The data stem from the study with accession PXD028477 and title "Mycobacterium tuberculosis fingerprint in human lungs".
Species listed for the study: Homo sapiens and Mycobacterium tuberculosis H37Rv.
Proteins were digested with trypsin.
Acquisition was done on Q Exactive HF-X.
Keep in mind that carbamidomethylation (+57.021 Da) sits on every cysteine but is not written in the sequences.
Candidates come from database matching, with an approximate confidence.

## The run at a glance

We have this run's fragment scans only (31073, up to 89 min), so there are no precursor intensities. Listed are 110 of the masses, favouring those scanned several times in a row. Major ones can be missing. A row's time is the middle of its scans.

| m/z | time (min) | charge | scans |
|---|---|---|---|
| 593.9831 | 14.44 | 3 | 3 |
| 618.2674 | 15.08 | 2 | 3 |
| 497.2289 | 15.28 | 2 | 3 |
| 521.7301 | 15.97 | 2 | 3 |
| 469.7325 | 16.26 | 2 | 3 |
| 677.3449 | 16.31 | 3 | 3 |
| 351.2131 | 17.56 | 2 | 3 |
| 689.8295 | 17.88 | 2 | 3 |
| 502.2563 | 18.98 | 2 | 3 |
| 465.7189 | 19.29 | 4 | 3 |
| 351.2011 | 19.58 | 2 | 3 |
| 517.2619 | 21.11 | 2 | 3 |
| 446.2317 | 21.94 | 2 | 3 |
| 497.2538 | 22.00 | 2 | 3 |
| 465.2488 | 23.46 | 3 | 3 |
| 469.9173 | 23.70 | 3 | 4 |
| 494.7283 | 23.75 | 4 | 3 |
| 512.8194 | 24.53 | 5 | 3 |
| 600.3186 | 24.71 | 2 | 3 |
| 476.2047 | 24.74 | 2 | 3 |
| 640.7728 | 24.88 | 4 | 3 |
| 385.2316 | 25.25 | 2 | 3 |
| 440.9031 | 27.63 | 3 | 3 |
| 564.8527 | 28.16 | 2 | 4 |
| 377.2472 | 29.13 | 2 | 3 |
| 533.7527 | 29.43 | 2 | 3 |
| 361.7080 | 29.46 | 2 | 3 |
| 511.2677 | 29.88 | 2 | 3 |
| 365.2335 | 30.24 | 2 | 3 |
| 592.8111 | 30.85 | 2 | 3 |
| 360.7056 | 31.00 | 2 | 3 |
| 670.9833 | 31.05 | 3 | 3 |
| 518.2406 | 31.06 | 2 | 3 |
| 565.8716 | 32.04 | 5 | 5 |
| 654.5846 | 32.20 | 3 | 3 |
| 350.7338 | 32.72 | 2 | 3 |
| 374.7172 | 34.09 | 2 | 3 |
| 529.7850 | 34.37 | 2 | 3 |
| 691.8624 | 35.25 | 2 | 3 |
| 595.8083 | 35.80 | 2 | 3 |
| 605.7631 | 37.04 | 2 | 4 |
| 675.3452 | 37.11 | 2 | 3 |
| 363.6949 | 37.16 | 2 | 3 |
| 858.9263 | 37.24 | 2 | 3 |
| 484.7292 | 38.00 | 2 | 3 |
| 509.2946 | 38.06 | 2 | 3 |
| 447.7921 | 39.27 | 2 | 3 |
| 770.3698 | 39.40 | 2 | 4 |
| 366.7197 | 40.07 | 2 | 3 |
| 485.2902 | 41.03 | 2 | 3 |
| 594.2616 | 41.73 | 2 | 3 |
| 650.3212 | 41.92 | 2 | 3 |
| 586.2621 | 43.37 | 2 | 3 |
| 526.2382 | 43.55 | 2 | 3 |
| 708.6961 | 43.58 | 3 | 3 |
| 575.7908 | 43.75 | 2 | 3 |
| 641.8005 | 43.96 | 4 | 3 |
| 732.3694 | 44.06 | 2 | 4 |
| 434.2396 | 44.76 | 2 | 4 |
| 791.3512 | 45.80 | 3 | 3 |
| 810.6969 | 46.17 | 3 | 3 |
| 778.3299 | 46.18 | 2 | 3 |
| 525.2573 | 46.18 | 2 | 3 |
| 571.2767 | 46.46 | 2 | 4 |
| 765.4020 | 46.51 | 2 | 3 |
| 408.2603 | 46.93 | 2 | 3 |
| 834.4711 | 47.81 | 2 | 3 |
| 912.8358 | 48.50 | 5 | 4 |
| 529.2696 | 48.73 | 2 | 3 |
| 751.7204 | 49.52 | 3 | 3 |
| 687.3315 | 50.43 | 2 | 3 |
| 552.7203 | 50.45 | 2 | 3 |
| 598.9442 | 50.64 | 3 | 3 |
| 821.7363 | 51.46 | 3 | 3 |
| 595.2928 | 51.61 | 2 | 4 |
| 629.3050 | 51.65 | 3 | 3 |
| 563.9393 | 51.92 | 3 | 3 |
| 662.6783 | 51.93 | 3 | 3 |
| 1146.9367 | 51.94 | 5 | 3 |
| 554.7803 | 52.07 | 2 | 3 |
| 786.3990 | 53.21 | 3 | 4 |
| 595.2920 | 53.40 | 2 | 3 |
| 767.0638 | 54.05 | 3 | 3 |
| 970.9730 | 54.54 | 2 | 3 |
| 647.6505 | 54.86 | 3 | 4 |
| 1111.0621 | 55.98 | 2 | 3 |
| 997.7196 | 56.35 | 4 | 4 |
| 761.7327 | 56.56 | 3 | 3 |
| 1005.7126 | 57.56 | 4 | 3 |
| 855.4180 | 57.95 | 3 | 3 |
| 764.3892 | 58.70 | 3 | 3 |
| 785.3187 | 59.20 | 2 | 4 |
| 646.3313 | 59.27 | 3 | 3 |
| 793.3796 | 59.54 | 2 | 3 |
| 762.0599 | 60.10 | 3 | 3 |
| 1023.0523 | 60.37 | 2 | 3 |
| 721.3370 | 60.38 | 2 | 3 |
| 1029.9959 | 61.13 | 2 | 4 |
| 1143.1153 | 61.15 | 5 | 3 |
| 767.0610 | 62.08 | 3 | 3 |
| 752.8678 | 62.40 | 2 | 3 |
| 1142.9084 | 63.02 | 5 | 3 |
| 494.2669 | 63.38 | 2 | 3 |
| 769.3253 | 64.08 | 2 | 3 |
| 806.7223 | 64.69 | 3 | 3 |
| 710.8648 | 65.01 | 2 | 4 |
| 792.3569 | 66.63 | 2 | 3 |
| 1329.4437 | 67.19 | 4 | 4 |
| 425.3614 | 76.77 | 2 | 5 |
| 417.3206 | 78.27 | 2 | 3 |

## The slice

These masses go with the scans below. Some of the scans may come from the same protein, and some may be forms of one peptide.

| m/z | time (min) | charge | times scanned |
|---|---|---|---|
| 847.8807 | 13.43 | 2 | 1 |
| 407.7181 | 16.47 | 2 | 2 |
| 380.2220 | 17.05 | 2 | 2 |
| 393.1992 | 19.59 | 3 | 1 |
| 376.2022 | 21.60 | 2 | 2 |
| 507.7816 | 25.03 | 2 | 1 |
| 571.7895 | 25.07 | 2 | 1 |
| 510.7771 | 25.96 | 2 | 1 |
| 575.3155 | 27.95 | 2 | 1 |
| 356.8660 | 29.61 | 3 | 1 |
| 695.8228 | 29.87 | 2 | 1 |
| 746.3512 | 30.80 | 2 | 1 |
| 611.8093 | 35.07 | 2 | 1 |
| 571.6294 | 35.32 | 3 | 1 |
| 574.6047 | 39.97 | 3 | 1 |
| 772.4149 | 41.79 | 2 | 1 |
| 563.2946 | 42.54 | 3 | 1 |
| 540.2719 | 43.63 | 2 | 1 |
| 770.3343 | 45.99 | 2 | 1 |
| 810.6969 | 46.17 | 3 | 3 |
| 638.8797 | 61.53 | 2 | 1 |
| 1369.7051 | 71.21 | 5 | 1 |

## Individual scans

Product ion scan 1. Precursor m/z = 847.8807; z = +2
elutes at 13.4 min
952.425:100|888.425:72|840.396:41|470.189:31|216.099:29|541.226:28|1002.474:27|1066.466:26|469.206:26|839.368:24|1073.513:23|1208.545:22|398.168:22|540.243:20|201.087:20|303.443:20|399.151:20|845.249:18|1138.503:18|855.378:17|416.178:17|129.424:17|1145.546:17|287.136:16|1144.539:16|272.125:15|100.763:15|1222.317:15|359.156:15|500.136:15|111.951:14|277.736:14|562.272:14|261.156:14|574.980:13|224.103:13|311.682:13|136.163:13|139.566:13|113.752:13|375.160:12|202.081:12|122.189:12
Assigned peaks: [(261.156, "y2 +NK"), (855.378, "y7"), (952.425, "y8 +P"), (1066.466, "y9 +N"), (1208.545, "y11 +AA"), (216.099, "b2 +QS"), (287.136, "b3 +A"), (416.178, "b4 +E"), (840.396, "b9"), (888.425, "y8-CH4SO"), (1002.474, "y9-CH4SO"), (1073.513, "y10-CH4SO"), (1144.539, "y11-CH4SO"), (398.168, "b4-H2O"), (399.151, "b4-NH3"), (469.206, "b5-H2O"), (470.189, "b5-NH3"), (540.243, "b6-H2O"), (541.226, "b6-NH3"), (839.368, "precursor-NH3^2"), (201.087, "int AE"), (272.125, "int AEA"), (359.156, "int SAEA"), (1145.546, "y11-CH4SO+i")]
Top candidate: QSAEAAANPQTAM[+15.9949]M[+15.9949]NK
Confidence: secure, 99%
Next best: none
From: Membrane protein insertase YidC (yidC, P9WIT5, Mycobacterium tuberculosis)

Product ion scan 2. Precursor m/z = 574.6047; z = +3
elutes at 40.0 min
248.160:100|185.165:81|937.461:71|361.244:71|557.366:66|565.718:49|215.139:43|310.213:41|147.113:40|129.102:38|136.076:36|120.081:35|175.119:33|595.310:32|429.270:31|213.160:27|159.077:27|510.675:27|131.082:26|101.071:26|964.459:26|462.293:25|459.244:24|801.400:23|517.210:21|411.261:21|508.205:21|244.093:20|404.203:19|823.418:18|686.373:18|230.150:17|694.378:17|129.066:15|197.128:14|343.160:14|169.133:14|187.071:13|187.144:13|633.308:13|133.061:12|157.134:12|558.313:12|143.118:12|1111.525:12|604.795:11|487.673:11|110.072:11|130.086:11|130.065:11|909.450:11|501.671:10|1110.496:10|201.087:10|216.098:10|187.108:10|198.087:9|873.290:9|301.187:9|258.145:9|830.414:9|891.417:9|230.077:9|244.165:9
Assigned peaks: [(175.119, "y1 +R"), (459.244, "y3 +FH"), (558.313, "y4 +V"), (686.373, "y6 +GA"), (801.400, "y7 +D"), (964.459, "y8 +Y"), (1111.525, "y9 +F"), (604.795, "y10^2 +P"), (633.308, "y11^2 +G"), (159.077, "b2 +AS"), (216.098, "b3 +G"), (198.087, "b3-H2O"), (131.082, "a2"), (244.093, "int DGA"), (343.160, "int DGAV"), (110.072, "Imm-H"), (120.081, "Imm-F"), (136.076, "Imm-Y")]
Top candidate: ASGGPSGPFYDGAVFHR
Confidence: secure, 99%
Next best: none
From: Peptidyl-prolyl cis-trans isomerase A (ppiA, P9WHW3, Mycobacterium tuberculosis)

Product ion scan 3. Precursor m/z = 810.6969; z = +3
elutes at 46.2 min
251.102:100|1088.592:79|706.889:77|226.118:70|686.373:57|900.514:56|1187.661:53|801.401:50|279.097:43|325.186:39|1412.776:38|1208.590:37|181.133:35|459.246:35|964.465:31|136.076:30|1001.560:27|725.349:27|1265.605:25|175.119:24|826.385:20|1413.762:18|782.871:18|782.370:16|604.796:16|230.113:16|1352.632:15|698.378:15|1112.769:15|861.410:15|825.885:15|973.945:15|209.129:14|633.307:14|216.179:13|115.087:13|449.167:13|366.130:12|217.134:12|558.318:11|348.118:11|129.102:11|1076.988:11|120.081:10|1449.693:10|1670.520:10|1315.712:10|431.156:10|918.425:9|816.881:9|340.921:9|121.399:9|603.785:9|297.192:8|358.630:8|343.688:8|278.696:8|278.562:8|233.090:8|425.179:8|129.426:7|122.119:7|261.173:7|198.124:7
Against scan 2, this peptide measures about 708.28 Da heavier. Recurring here: scan 2's y1, y3, y4, y6, y7, y8, y10^2 and y11^2.
Assigned peaks: [(175.119, "y1 +R"), (459.246, "y3 +FH"), (558.318, "y4 +V"), (686.373, "y6 +GA"), (343.688, "y6^2"), (801.401, "y7 +D"), (964.465, "y8 +Y"), (1208.590, "y10 +PF"), (604.796, "y10^2"), (1265.605, "y11 +G"), (633.307, "y11^2"), (1352.632, "y12 +S"), (1449.693, "y13 +P"), (725.349, "y13^2"), (782.370, "y15^2 +GG"), (825.885, "y16^2 +S"), (861.410, "y17^2 +A"), (918.425, "y18^2 +N"), (279.097, "b2 +DY"), (366.130, "b3 +S"), (816.881, "y16-H2O^2"), (973.945, "y19-NH3^2"), (348.118, "b3-H2O"), (449.167, "b4-H2O"), (251.102, "a2"), (230.113, "int TQ"), (120.081, "Imm-F"), (136.076, "Imm-Y"), (782.871, "y15^2+i"), (826.385, "y16^2+i")]
Top candidate: DYSTQNASGGPSGPFYDGAVFHR
Confidence: secure, 99%
Next best: none
From: Peptidyl-prolyl cis-trans isomerase A (ppiA, P9WHW3, Mycobacterium tuberculosis)

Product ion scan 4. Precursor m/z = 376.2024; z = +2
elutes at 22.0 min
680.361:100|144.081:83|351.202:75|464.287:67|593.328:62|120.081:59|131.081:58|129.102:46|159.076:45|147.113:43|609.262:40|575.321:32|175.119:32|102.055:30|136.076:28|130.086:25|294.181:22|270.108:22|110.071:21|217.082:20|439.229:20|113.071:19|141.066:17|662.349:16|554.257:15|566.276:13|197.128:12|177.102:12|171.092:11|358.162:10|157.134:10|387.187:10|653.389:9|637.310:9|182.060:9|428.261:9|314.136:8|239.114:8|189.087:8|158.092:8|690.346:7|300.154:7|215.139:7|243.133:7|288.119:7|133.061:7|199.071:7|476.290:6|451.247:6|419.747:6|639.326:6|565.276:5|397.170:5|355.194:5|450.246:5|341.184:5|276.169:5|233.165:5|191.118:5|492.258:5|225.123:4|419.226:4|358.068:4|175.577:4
Assigned peaks: [(147.113, "y1 +K"), (294.181, "y2 +F"), (351.202, "y3 +G"), (464.287, "y4 +L"), (593.328, "y5 +E"), (680.361, "y6 +S"), (159.076, "b2 +AS"), (288.119, "b3 +E"), (129.102, "y1-H2O"), (130.086, "y1-NH3"), (276.169, "y2-H2O"), (575.321, "y5-H2O"), (662.349, "y6-H2O"), (141.066, "b2-H2O"), (270.108, "b3-H2O"), (131.081, "a2"), (189.087, "int SE-CO"), (199.071, "int SE-H2O"), (215.139, "int EL-CO"), (217.082, "int SE"), (225.123, "int EL-H2O"), (243.133, "int EL"), (300.154, "int ELG"), (387.187, "int SELG"), (102.055, "Imm-E"), (120.081, "Imm-F")]
Top candidate: ASELGFK
Confidence: secure, 99%
Next best: none
From: Methyltransferase (Rv3528c, I6YGE4, Mycobacterium tuberculosis)

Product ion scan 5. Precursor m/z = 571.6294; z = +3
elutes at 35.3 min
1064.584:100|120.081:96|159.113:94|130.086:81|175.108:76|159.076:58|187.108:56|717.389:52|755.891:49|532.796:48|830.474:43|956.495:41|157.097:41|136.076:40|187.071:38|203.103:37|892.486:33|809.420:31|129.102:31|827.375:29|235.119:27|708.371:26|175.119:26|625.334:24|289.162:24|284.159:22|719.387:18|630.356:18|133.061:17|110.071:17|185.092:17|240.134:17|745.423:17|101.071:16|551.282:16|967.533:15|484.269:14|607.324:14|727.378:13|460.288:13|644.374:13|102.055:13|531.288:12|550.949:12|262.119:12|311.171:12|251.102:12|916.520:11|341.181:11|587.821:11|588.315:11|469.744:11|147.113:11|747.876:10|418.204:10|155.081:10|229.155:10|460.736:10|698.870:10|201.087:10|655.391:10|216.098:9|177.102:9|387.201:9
Assigned peaks: [(175.119, "y1 +R"), (289.162, "y2 +N"), (418.204, "y3 +E"), (531.288, "y4 +I"), (630.356, "y5 +V"), (717.389, "y6 +S"), (830.474, "y7 +L"), (967.533, "y8 +H"), (484.269, "y8^2"), (1064.584, "y9 +P"), (532.796, "y9^2"), (625.334, "y11^2 +GQ"), (698.870, "y12^2 +F"), (727.378, "y13^2 +G"), (755.891, "y14^2 +G"), (203.103, "b2 +TT"), (587.821, "y10-H2O^2"), (588.315, "y10-NH3^2"), (185.092, "b2-H2O"), (175.108, "a2"), (159.076, "int TG"), (159.113, "int SV-CO"), (187.108, "int SV"), (216.098, "int TGG"), (235.119, "int PH"), (262.119, "int GGF"), (101.071, "Imm-Q"), (102.055, "Imm-E"), (110.071, "Imm-H"), (120.081, "Imm-F")]
Top candidate: TTGGFGQPHLSVIENR
Confidence: secure, 99%
Next best: none
From: Membrane protein insertase YidC (yidC, P9WIT5, Mycobacterium tuberculosis)

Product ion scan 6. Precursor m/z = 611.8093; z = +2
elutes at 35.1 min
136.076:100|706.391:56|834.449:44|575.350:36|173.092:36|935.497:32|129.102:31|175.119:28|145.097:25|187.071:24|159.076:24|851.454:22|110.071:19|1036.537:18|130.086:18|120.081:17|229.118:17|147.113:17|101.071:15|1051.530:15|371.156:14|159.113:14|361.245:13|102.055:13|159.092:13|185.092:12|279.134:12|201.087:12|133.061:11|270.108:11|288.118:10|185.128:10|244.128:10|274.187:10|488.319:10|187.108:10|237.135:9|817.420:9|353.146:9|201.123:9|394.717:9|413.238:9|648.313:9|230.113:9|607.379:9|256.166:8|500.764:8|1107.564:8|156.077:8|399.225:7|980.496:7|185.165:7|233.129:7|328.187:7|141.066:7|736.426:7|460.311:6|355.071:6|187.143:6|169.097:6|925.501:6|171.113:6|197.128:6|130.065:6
Assigned peaks: [(175.119, "y1 +R"), (274.187, "y2 +V"), (488.319, "y4 +TL"), (575.350, "y5 +S"), (706.391, "y6 +M"), (834.449, "y7 +Q"), (935.497, "y8 +T"), (1036.537, "y9 +T"), (187.071, "b2 +DA"), (288.118, "b3 +T"), (817.420, "y7-NH3"), (270.108, "b3-H2O"), (371.156, "b4-H2O"), (159.076, "a2"), (101.071, "Imm-Q")]
Top candidate: DATTQMSTLVR
Confidence: secure, 99%
Next best: none
From: Probable conserved transmembrane protein (Rv3669, O69637, Mycobacterium tuberculosis)
Probably mixed in: TAAENEFVTLK (2+, m/z 611.82): y1 147.113, b2 173.092, b3 244.128, y3 361.245, y4 460.311, y5 607.379, y6 736.426

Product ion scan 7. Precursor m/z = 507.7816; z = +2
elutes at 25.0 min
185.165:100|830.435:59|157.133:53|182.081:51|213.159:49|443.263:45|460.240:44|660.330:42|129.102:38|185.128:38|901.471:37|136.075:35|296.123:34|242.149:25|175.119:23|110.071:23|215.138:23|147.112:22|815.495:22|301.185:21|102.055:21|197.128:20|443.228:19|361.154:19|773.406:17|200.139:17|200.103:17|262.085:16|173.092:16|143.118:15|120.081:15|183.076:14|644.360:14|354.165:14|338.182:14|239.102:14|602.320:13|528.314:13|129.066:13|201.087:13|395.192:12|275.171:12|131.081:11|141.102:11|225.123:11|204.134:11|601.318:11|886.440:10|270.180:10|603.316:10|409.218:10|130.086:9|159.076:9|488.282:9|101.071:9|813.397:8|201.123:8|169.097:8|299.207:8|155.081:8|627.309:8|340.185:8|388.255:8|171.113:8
Assigned peaks: [(147.112, "y1 +K"), (204.134, "y2 +G"), (275.171, "y3 +A"), (488.282, "y5 +NV"), (660.330, "y7 +GD"), (773.406, "y8 +L"), (830.435, "y9 +G"), (901.471, "y10 +A"), (185.128, "b2 +IA"), (242.149, "b3 +G"), (129.102, "y1-H2O"), (130.086, "y1-NH3"), (157.133, "a2")]
Top candidate: IAGLGDNVAGK
Confidence: secure, 99%
Next best: none
From: Conserved protein (Rv1769, O06802, Mycobacterium tuberculosis)

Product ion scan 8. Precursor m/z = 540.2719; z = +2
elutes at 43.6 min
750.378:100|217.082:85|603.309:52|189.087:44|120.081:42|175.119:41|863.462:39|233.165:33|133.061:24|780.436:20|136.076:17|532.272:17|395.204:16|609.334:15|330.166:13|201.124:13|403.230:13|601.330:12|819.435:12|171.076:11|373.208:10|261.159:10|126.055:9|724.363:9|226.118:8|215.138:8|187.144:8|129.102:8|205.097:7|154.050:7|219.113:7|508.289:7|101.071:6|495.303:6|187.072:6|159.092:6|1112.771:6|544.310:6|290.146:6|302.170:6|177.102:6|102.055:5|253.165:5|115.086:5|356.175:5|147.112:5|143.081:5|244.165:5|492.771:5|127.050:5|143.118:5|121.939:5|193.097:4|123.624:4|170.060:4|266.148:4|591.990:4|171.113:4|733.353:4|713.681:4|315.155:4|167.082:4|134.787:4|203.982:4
Assigned peaks: [(175.119, "y1 +R"), (290.146, "y2 +D"), (403.230, "y3 +L"), (532.272, "y4 +E"), (603.309, "y5 +A"), (750.378, "y6 +F"), (863.462, "y7 +I"), (217.082, "b2 +SE"), (330.166, "b3 +I"), (733.353, "y6-NH3"), (189.087, "a2"), (302.170, "a3"), (219.113, "int FA"), (233.165, "int IF-CO"), (261.159, "int IF"), (102.055, "Imm-E"), (120.081, "Imm-F")]
Top candidate: SEIFAELDR
Confidence: secure, 99%
Next best: none
From: 3-hydroxybutyryl-CoA dehydrogenase (fadB2, P9WNP7, Mycobacterium tuberculosis)

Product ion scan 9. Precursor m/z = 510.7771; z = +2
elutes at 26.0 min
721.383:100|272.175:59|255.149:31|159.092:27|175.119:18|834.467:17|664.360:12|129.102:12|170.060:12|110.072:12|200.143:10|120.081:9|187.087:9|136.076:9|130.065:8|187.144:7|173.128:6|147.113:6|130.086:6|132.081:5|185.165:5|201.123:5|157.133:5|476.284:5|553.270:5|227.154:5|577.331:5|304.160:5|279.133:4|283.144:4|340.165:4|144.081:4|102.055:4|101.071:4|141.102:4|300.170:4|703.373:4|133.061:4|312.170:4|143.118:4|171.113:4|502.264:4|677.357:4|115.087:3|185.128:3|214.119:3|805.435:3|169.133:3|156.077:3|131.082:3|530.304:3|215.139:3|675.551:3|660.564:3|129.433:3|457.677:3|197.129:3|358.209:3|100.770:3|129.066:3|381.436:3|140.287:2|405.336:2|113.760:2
Assigned peaks: [(175.119, "y1 +R"), (476.284, "y4 +TTV"), (577.331, "y5 +T"), (664.360, "y6 +S"), (721.383, "y7 +G"), (834.467, "y8 +I"), (300.170, "b2 +WI"), (358.209, "y3-NH3"), (703.373, "y7-H2O"), (272.175, "a2"), (502.264, "precursor-NH3^2"), (143.118, "int IG-CO"), (171.113, "int IG"), (173.128, "int TV-CO"), (201.123, "int TV"), (159.092, "Imm-W")]
Top candidate: WIGSTTTVR
Confidence: secure, 99%
Next best: none
From: Methyltransferase (Rv3528c, I6YGE4, Mycobacterium tuberculosis)

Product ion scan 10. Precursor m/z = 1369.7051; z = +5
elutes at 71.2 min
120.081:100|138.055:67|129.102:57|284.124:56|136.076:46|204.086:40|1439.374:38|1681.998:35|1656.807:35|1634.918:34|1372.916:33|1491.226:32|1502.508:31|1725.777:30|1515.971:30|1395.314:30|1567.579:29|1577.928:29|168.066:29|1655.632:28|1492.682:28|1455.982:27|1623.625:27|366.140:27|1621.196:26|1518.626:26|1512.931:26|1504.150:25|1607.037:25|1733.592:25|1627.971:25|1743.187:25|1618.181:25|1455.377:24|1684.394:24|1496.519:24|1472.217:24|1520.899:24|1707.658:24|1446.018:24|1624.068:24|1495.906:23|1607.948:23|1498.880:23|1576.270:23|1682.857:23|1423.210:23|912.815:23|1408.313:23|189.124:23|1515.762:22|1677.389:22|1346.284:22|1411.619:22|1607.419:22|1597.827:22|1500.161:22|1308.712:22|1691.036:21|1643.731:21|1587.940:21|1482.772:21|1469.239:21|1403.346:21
Assigned peaks: no assignments
Top candidate: unassigned

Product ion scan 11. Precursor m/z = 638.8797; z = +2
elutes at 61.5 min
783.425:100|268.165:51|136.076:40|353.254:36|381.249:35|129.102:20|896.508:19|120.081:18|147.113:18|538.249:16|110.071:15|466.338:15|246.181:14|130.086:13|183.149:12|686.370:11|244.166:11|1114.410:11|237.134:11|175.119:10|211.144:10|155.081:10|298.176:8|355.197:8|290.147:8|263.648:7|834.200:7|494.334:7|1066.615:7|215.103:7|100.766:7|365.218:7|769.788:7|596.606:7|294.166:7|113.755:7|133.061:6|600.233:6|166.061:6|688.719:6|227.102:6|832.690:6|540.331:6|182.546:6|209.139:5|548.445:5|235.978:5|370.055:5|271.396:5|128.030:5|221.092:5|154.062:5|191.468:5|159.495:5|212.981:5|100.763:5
Assigned peaks: [(147.113, "y1 +K"), (246.181, "y2 +V"), (686.370, "y6"), (783.425, "y7 +P"), (896.508, "y8 +L"), (1066.615, "y10 +GL"), (211.144, "b2 +LP"), (268.165, "b3 +G"), (381.249, "b4 +L"), (494.334, "b5 +L"), (129.102, "y1-H2O"), (130.086, "y1-NH3"), (183.149, "a2"), (353.254, "a4"), (466.338, "a5"), (155.081, "int PG"), (215.103, "int DV"), (538.249, "int PPLDD")]
Top candidate: LPGLLPPLDDVK
Confidence: secure, 99%
Next best: none
From: Serine/threonine-protein kinase PknJ (pknJ, P9WI67, Mycobacterium tuberculosis)

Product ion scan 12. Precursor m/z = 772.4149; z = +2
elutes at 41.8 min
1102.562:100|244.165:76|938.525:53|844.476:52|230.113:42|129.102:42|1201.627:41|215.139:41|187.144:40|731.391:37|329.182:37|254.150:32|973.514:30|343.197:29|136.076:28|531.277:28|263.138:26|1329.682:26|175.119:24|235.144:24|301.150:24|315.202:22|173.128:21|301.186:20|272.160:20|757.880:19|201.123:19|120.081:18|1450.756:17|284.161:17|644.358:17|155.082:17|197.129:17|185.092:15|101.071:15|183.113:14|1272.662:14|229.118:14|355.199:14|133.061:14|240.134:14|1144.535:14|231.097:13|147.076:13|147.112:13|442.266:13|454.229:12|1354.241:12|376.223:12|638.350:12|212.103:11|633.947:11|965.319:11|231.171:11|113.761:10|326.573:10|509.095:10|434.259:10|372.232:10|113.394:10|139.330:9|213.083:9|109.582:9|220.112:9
Assigned peaks: [(147.112, "y1 +K"), (244.165, "y2 +P"), (531.277, "y5 +SAE"), (644.358, "y6 +I"), (731.391, "y7 +S"), (844.476, "y8 +I"), (973.514, "y9 +E"), (1102.562, "y10 +E"), (1201.627, "y11 +V"), (1272.662, "y12 +A"), (1329.682, "y13 +G"), (215.139, "b2 +IT"), (272.160, "b3 +G"), (343.197, "b4 +A"), (442.266, "b5 +V"), (129.102, "y1-H2O"), (355.199, "y3-H2O"), (197.129, "b2-H2O"), (254.150, "b3-H2O"), (187.144, "a2"), (315.202, "a4"), (173.128, "int IS-CO"), (183.113, "int IS-H2O"), (201.123, "int IS"), (212.103, "int TGA-H2O"), (229.118, "int VE"), (230.113, "int TGA"), (329.182, "int TGAV")]
Top candidate: ITGAVEEISISAEPK
Confidence: secure, 99%
Next best: none
From: Probable conserved lipoprotein LppZ (lppZ, I6Y293, Mycobacterium tuberculosis)

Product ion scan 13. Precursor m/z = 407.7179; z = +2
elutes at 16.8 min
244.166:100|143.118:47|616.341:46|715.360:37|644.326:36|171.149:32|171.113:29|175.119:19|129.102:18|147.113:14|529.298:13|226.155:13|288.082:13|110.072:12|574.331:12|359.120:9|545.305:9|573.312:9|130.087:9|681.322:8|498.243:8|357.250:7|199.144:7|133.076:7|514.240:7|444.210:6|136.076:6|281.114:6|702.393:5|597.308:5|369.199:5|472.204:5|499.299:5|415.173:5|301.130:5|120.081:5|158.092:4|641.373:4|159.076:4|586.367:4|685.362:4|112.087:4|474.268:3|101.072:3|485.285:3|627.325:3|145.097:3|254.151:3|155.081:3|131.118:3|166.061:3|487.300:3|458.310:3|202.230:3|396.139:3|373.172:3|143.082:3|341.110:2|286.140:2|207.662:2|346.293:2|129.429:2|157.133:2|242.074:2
Assigned peaks: [(147.113, "y1 +K"), (244.166, "y2 +P"), (357.250, "y3 +I"), (529.298, "y5 +GD"), (644.326, "y6 +D"), (715.360, "y7 +A"), (171.113, "b2 +VA"), (286.140, "b3 +D"), (129.102, "y1-H2O"), (130.087, "y1-NH3"), (226.155, "y2-H2O"), (143.118, "a2"), (288.082, "int DGD"), (359.120, "int ADGD")]
Top candidate: VADGDIPK
Confidence: secure, 99%
Next best: none
From: Probable conserved lipoprotein LppZ (lppZ, I6Y293, Mycobacterium tuberculosis)

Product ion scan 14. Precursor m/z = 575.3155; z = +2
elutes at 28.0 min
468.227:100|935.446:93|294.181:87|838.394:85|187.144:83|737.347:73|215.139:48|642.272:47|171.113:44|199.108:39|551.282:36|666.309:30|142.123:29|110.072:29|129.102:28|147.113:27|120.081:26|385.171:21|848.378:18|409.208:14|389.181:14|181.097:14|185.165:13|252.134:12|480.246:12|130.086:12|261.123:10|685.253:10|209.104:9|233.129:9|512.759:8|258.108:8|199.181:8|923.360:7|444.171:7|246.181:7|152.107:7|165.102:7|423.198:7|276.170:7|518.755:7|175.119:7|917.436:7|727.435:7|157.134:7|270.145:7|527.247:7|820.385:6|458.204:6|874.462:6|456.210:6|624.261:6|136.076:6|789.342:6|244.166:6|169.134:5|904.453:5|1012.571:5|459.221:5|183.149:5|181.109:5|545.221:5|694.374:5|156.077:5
Assigned peaks: [(147.113, "y1 +K"), (246.181, "y2 +V"), (727.435, "y7"), (1012.571, "y10 +ADV"), (209.104, "b2 +HA"), (423.198, "b4 +DV"), (904.453, "b9"), (129.102, "y1-H2O"), (130.086, "y1-NH3"), (181.109, "a2"), (110.072, "Imm-H")]
Top candidate: HADVPIVGDVK
Confidence: probable, 90%
Next best: none
From: Acetolactate synthase large subunit IlvB1 (ilvB1, P9WG41, Mycobacterium tuberculosis)
Probably mixed in: ITPTADAADFK (2+, m/z 575.29): b2 215.139, y2 294.181, y3 409.208, y4 480.246, y5 551.282, y6 666.309, y7 737.347, y8 838.394, y9 935.446

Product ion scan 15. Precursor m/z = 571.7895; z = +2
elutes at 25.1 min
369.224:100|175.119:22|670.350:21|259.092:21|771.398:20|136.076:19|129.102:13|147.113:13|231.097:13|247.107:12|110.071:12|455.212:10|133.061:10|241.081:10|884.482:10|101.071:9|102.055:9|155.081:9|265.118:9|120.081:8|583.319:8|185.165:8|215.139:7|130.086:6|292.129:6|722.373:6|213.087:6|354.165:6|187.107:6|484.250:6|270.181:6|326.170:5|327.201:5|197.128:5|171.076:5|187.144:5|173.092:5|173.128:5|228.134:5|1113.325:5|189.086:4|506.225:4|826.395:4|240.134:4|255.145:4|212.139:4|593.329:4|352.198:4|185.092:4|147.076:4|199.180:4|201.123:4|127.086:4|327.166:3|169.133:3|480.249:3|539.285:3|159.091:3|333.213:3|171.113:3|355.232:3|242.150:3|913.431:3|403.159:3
Assigned peaks: [(175.119, "y1 +R"), (369.224, "y3 +PP"), (484.250, "y4 +D"), (583.319, "y5 +V"), (670.350, "y6 +S"), (771.398, "y7 +T"), (884.482, "y8 +L"), (259.092, "b2 +EE"), (255.145, "y2-NH3"), (352.198, "y3-NH3"), (327.166, "y6-NH3^2"), (241.081, "b2-H2O"), (354.165, "b3-H2O"), (455.212, "b4-H2O"), (102.055, "a1"), (231.097, "a2"), (171.076, "int TS-H2O"), (185.092, "int DP-CO"), (187.107, "int SV"), (187.144, "int LT-CO"), (189.086, "int TS"), (197.128, "int LT-H2O"), (213.087, "int DP"), (215.139, "int LT")]
Top candidate: EELTSVDPPR
Confidence: secure, 99%
Next best: none
From: SRPBCC family protein (Rv1060, O53408, Mycobacterium tuberculosis)

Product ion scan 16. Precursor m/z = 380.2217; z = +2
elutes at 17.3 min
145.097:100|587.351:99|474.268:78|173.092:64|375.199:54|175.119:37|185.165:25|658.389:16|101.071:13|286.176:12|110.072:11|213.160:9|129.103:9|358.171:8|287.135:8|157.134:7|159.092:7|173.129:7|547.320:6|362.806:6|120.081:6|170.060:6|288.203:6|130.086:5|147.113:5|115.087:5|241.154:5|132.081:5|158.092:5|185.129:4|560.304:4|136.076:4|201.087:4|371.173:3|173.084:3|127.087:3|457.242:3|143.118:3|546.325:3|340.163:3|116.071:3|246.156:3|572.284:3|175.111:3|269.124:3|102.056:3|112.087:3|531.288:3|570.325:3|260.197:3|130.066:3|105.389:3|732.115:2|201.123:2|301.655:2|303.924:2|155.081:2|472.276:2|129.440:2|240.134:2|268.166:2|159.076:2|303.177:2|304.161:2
Assigned peaks: [(175.119, "y1 +R"), (304.161, "y2 +E"), (375.199, "y3 +A"), (474.268, "y4 +V"), (587.351, "y5 +L"), (658.389, "y6 +A"), (173.092, "b2 +TA"), (286.176, "b3 +L"), (158.092, "y1-NH3"), (287.135, "y2-NH3"), (358.171, "y3-NH3"), (457.242, "y4-NH3"), (570.325, "y5-NH3"), (155.081, "b2-H2O"), (268.166, "b3-H2O"), (145.097, "a2"), (157.134, "int AL-CO"), (185.129, "int AL"), (185.165, "int LV-CO"), (201.087, "int AE"), (213.160, "int LV"), (102.056, "Imm-E"), (112.087, "Imm-R-NH3")]
Top candidate: TALVAER
Confidence: secure, 99%
Next best: none
From: Probable conserved lipoprotein LppZ (lppZ, I6Y293, Mycobacterium tuberculosis)

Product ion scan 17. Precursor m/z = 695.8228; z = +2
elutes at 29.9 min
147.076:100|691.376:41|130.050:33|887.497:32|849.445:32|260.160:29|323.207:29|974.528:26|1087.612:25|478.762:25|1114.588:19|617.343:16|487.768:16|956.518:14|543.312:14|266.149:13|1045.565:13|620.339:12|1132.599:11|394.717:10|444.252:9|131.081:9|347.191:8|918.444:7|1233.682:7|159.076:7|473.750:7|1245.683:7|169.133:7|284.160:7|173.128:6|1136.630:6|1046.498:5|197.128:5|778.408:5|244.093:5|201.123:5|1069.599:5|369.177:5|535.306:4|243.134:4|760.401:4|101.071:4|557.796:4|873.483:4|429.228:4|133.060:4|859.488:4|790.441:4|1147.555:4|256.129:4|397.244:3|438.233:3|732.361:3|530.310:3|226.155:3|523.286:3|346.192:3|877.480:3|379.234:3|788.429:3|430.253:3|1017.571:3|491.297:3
Assigned peaks: [(530.310, "y5"), (617.343, "y6 +S"), (732.361, "y7 +D"), (918.444, "y8 +W"), (1046.498, "y10 +GA"), (1147.555, "y11 +T"), (244.093, "b2 +DQ"), (101.071, "Imm-Q")]
Top candidate: DQTGAWDSVGQAR
Confidence: probable, 90%
Next best: none
From: SRPBCC family protein (Rv1060, O53408, Mycobacterium tuberculosis)

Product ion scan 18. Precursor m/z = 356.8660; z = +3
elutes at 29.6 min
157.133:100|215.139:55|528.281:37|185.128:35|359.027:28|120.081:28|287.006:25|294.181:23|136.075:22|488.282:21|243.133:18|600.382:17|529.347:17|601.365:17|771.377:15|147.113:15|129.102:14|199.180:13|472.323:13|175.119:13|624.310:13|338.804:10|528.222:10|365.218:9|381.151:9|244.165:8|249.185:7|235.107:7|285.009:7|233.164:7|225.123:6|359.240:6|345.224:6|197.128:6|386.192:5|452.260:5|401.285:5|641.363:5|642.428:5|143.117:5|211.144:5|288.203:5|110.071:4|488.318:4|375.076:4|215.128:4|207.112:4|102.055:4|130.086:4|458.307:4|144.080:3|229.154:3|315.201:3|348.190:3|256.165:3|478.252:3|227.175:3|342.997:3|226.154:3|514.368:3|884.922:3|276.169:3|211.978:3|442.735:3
Assigned peaks: [(147.113, "y1 +K"), (244.165, "y2 +P"), (315.201, "y3 +A"), (452.260, "y4 +H"), (624.310, "y6 +GN[+0.9840]"), (771.377, "y7 +F"), (386.192, "y7^2"), (442.735, "y8^2 +L"), (478.252, "y9^2 +A"), (185.128, "b2 +IA"), (129.102, "y1-H2O"), (130.086, "y1-NH3"), (226.154, "y2-H2O"), (157.133, "a2"), (381.151, "int GN[+0.9840]HA"), (110.071, "Imm-H"), (120.081, "Imm-F")]
Top candidate: IALFGN[+0.9840]HAPK
Confidence: probable, 95%
Next best: none
From: Peptidyl-prolyl cis-trans isomerase A (ppiA, P9WHW3, Mycobacterium tuberculosis)

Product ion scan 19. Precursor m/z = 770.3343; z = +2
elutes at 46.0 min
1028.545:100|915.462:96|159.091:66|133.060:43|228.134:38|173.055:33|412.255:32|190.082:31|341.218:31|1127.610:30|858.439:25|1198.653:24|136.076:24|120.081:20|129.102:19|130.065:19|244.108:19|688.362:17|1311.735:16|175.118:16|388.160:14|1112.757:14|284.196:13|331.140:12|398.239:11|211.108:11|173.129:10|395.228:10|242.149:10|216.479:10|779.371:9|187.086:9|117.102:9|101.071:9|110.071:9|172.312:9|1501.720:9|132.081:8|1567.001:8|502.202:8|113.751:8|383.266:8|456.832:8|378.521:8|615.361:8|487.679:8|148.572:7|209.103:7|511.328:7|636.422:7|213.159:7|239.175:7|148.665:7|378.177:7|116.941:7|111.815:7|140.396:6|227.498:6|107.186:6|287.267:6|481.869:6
Assigned peaks: no assignments
Top candidate: none found

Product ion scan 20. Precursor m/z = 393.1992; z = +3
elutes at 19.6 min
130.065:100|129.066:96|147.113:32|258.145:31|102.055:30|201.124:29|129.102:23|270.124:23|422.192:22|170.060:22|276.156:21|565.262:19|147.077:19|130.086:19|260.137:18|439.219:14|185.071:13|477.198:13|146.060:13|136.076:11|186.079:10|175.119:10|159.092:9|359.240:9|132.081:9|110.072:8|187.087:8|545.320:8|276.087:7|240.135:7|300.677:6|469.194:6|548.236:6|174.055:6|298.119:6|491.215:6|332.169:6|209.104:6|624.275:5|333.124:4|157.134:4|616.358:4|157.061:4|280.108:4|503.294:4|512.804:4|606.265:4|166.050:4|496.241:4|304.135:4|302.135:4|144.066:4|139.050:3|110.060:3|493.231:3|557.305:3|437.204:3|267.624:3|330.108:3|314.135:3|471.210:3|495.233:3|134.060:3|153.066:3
Assigned peaks: [(175.119, "y1 +R"), (359.240, "y3 +AL"), (545.320, "y4 +W"), (616.358, "y5 +A"), (493.231, "b9-H2O^2"), (110.072, "Imm-H"), (159.092, "Imm-W")]
Top candidate: DTHAHAWALR
Confidence: probable, 90%
Next best: none
From: Probable conserved lipoprotein LppZ (lppZ, I6Y293, Mycobacterium tuberculosis)

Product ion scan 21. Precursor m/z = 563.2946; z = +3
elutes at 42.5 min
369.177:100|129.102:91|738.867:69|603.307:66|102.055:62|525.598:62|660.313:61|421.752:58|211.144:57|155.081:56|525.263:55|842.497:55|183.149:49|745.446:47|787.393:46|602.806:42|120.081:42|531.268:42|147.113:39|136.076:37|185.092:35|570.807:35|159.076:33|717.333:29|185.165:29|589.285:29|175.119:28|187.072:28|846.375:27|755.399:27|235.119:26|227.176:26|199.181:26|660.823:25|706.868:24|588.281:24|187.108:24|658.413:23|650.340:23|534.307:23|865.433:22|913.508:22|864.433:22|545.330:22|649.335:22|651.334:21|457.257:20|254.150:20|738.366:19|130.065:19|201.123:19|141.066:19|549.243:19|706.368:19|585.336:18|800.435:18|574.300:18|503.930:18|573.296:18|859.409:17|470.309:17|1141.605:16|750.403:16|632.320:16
Assigned peaks: [(147.113, "y1 +K"), (545.330, "y5"), (658.413, "y6 +I"), (745.446, "y7 +S"), (842.497, "y8 +P"), (421.752, "y8^2"), (187.072, "b2 +AD"), (549.243, "b6"), (717.333, "b8 +PA"), (846.375, "b9 +E"), (129.102, "y1-H2O"), (159.076, "a2"), (102.055, "Imm-E")]
Top candidate: ADPHAGPAEPSIGDLIK
Confidence: secure, 99%
Next best: none
From: Probable conserved transmembrane protein (Rv3669, O69637, Mycobacterium tuberculosis)

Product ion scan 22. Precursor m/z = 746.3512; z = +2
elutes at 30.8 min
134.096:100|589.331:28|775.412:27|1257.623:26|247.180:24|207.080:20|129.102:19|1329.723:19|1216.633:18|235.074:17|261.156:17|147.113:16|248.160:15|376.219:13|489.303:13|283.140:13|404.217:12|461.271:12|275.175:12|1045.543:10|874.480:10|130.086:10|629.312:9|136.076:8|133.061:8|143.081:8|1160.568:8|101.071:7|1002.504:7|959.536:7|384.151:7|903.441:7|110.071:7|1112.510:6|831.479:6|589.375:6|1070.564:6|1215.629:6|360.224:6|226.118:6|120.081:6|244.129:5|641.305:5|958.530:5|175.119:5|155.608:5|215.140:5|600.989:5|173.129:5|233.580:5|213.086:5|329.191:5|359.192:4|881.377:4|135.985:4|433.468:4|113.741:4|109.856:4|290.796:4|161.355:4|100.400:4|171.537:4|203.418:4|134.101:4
Assigned peaks: [(147.113, "y1 +K"), (261.156, "y2 +N"), (360.224, "y3 +V"), (461.271, "y4 +T"), (589.331, "y6 +GA"), (775.412, "y7 +W"), (874.480, "y8 +V"), (1045.543, "y10 +GN"), (1160.568, "y11 +D"), (1257.623, "y12 +P"), (629.312, "y12^2"), (235.074, "b2 +M[+15.9949]S"), (129.102, "y1-H2O"), (130.086, "y1-NH3"), (244.129, "y2-NH3"), (207.080, "a2"), (384.151, "int PDGN")]
Top candidate: M[+15.9949]SPDGNVWGATVNK
Confidence: secure, 99%
Next best: none
From: Probable conserved lipoprotein LppZ (lppZ, I6Y293, Mycobacterium tuberculosis)

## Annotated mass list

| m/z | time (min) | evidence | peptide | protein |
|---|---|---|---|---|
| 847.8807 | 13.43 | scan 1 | QSAEAAANPQTAM[+15.9949]M[+15.9949]NK | yidC |
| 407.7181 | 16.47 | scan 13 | VADGDIPK | lppZ |
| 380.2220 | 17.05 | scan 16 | TALVAER | lppZ |
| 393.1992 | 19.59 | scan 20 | DTHAHAWALR | lppZ |
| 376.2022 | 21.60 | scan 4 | ASELGFK | Methyltransferase (I6YGE4) |
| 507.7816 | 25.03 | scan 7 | IAGLGDNVAGK | Conserved protein (O06802) |
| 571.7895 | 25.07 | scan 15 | EELTSVDPPR | SRPBCC family protein (O53408) |
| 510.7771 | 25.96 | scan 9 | WIGSTTTVR | Methyltransferase (I6YGE4) |
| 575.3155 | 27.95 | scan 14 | HADVPIVGDVK | ilvB1 |
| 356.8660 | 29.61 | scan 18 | IALFGN[+0.9840]HAPK | ppiA |
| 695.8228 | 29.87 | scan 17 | DQTGAWDSVGQAR | SRPBCC family protein (O53408) |
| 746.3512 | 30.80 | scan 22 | M[+15.9949]SPDGNVWGATVNK | lppZ |
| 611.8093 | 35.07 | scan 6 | DATTQMSTLVR | Probable conserved transmembrane protein (O69637) |
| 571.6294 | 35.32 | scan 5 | TTGGFGQPHLSVIENR | yidC |
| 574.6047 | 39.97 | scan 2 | ASGGPSGPFYDGAVFHR | ppiA |
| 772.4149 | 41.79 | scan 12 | ITGAVEEISISAEPK | lppZ |
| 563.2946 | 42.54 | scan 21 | ADPHAGPAEPSIGDLIK | Probable conserved transmembrane protein (O69637) |
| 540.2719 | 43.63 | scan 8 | SEIFAELDR | fadB2 |
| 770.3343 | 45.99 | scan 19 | unassigned | - |
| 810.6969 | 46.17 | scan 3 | DYSTQNASGGPSGPFYDGAVFHR | ppiA |
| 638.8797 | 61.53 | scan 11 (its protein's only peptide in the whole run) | LPGLLPPLDDVK | pknJ (rests on one peptide) |
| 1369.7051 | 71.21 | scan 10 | unassigned | - |

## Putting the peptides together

- Scans 1 and 5: 2 peptides of Membrane protein insertase YidC (yidC, P9WIT5, Mycobacterium tuberculosis). These scans cover residues 132-147 and 219-234 of its 366 residues.
- Scans 2, 3 and 18: 3 peptides of Peptidyl-prolyl cis-trans isomerase A (ppiA, P9WHW3, Mycobacterium tuberculosis). These scans cover residues 28-37 and 51-73 of its 182 residues.
- Scans 4 and 9: 2 peptides of Methyltransferase (Rv3528c, I6YGE4, Mycobacterium tuberculosis). These scans cover residues 137-145 and 205-211 of its 237 residues.
- Scans 6 and 21: 2 peptides of Probable conserved transmembrane protein (Rv3669, O69637, Mycobacterium tuberculosis). These scans cover residues 20-47 of its 172 residues.
- Scans 12, 13, 16, 20 and 22: 5 peptides of Probable conserved lipoprotein LppZ (lppZ, I6Y293, Mycobacterium tuberculosis). These scans cover residues 88-109, 154-161 and 320-343 of its 373 residues.
- Scans 15 and 17: 2 peptides of SRPBCC family protein (Rv1060, O53408, Mycobacterium tuberculosis). These scans cover residues 48-60 and 72-81 of its 157 residues.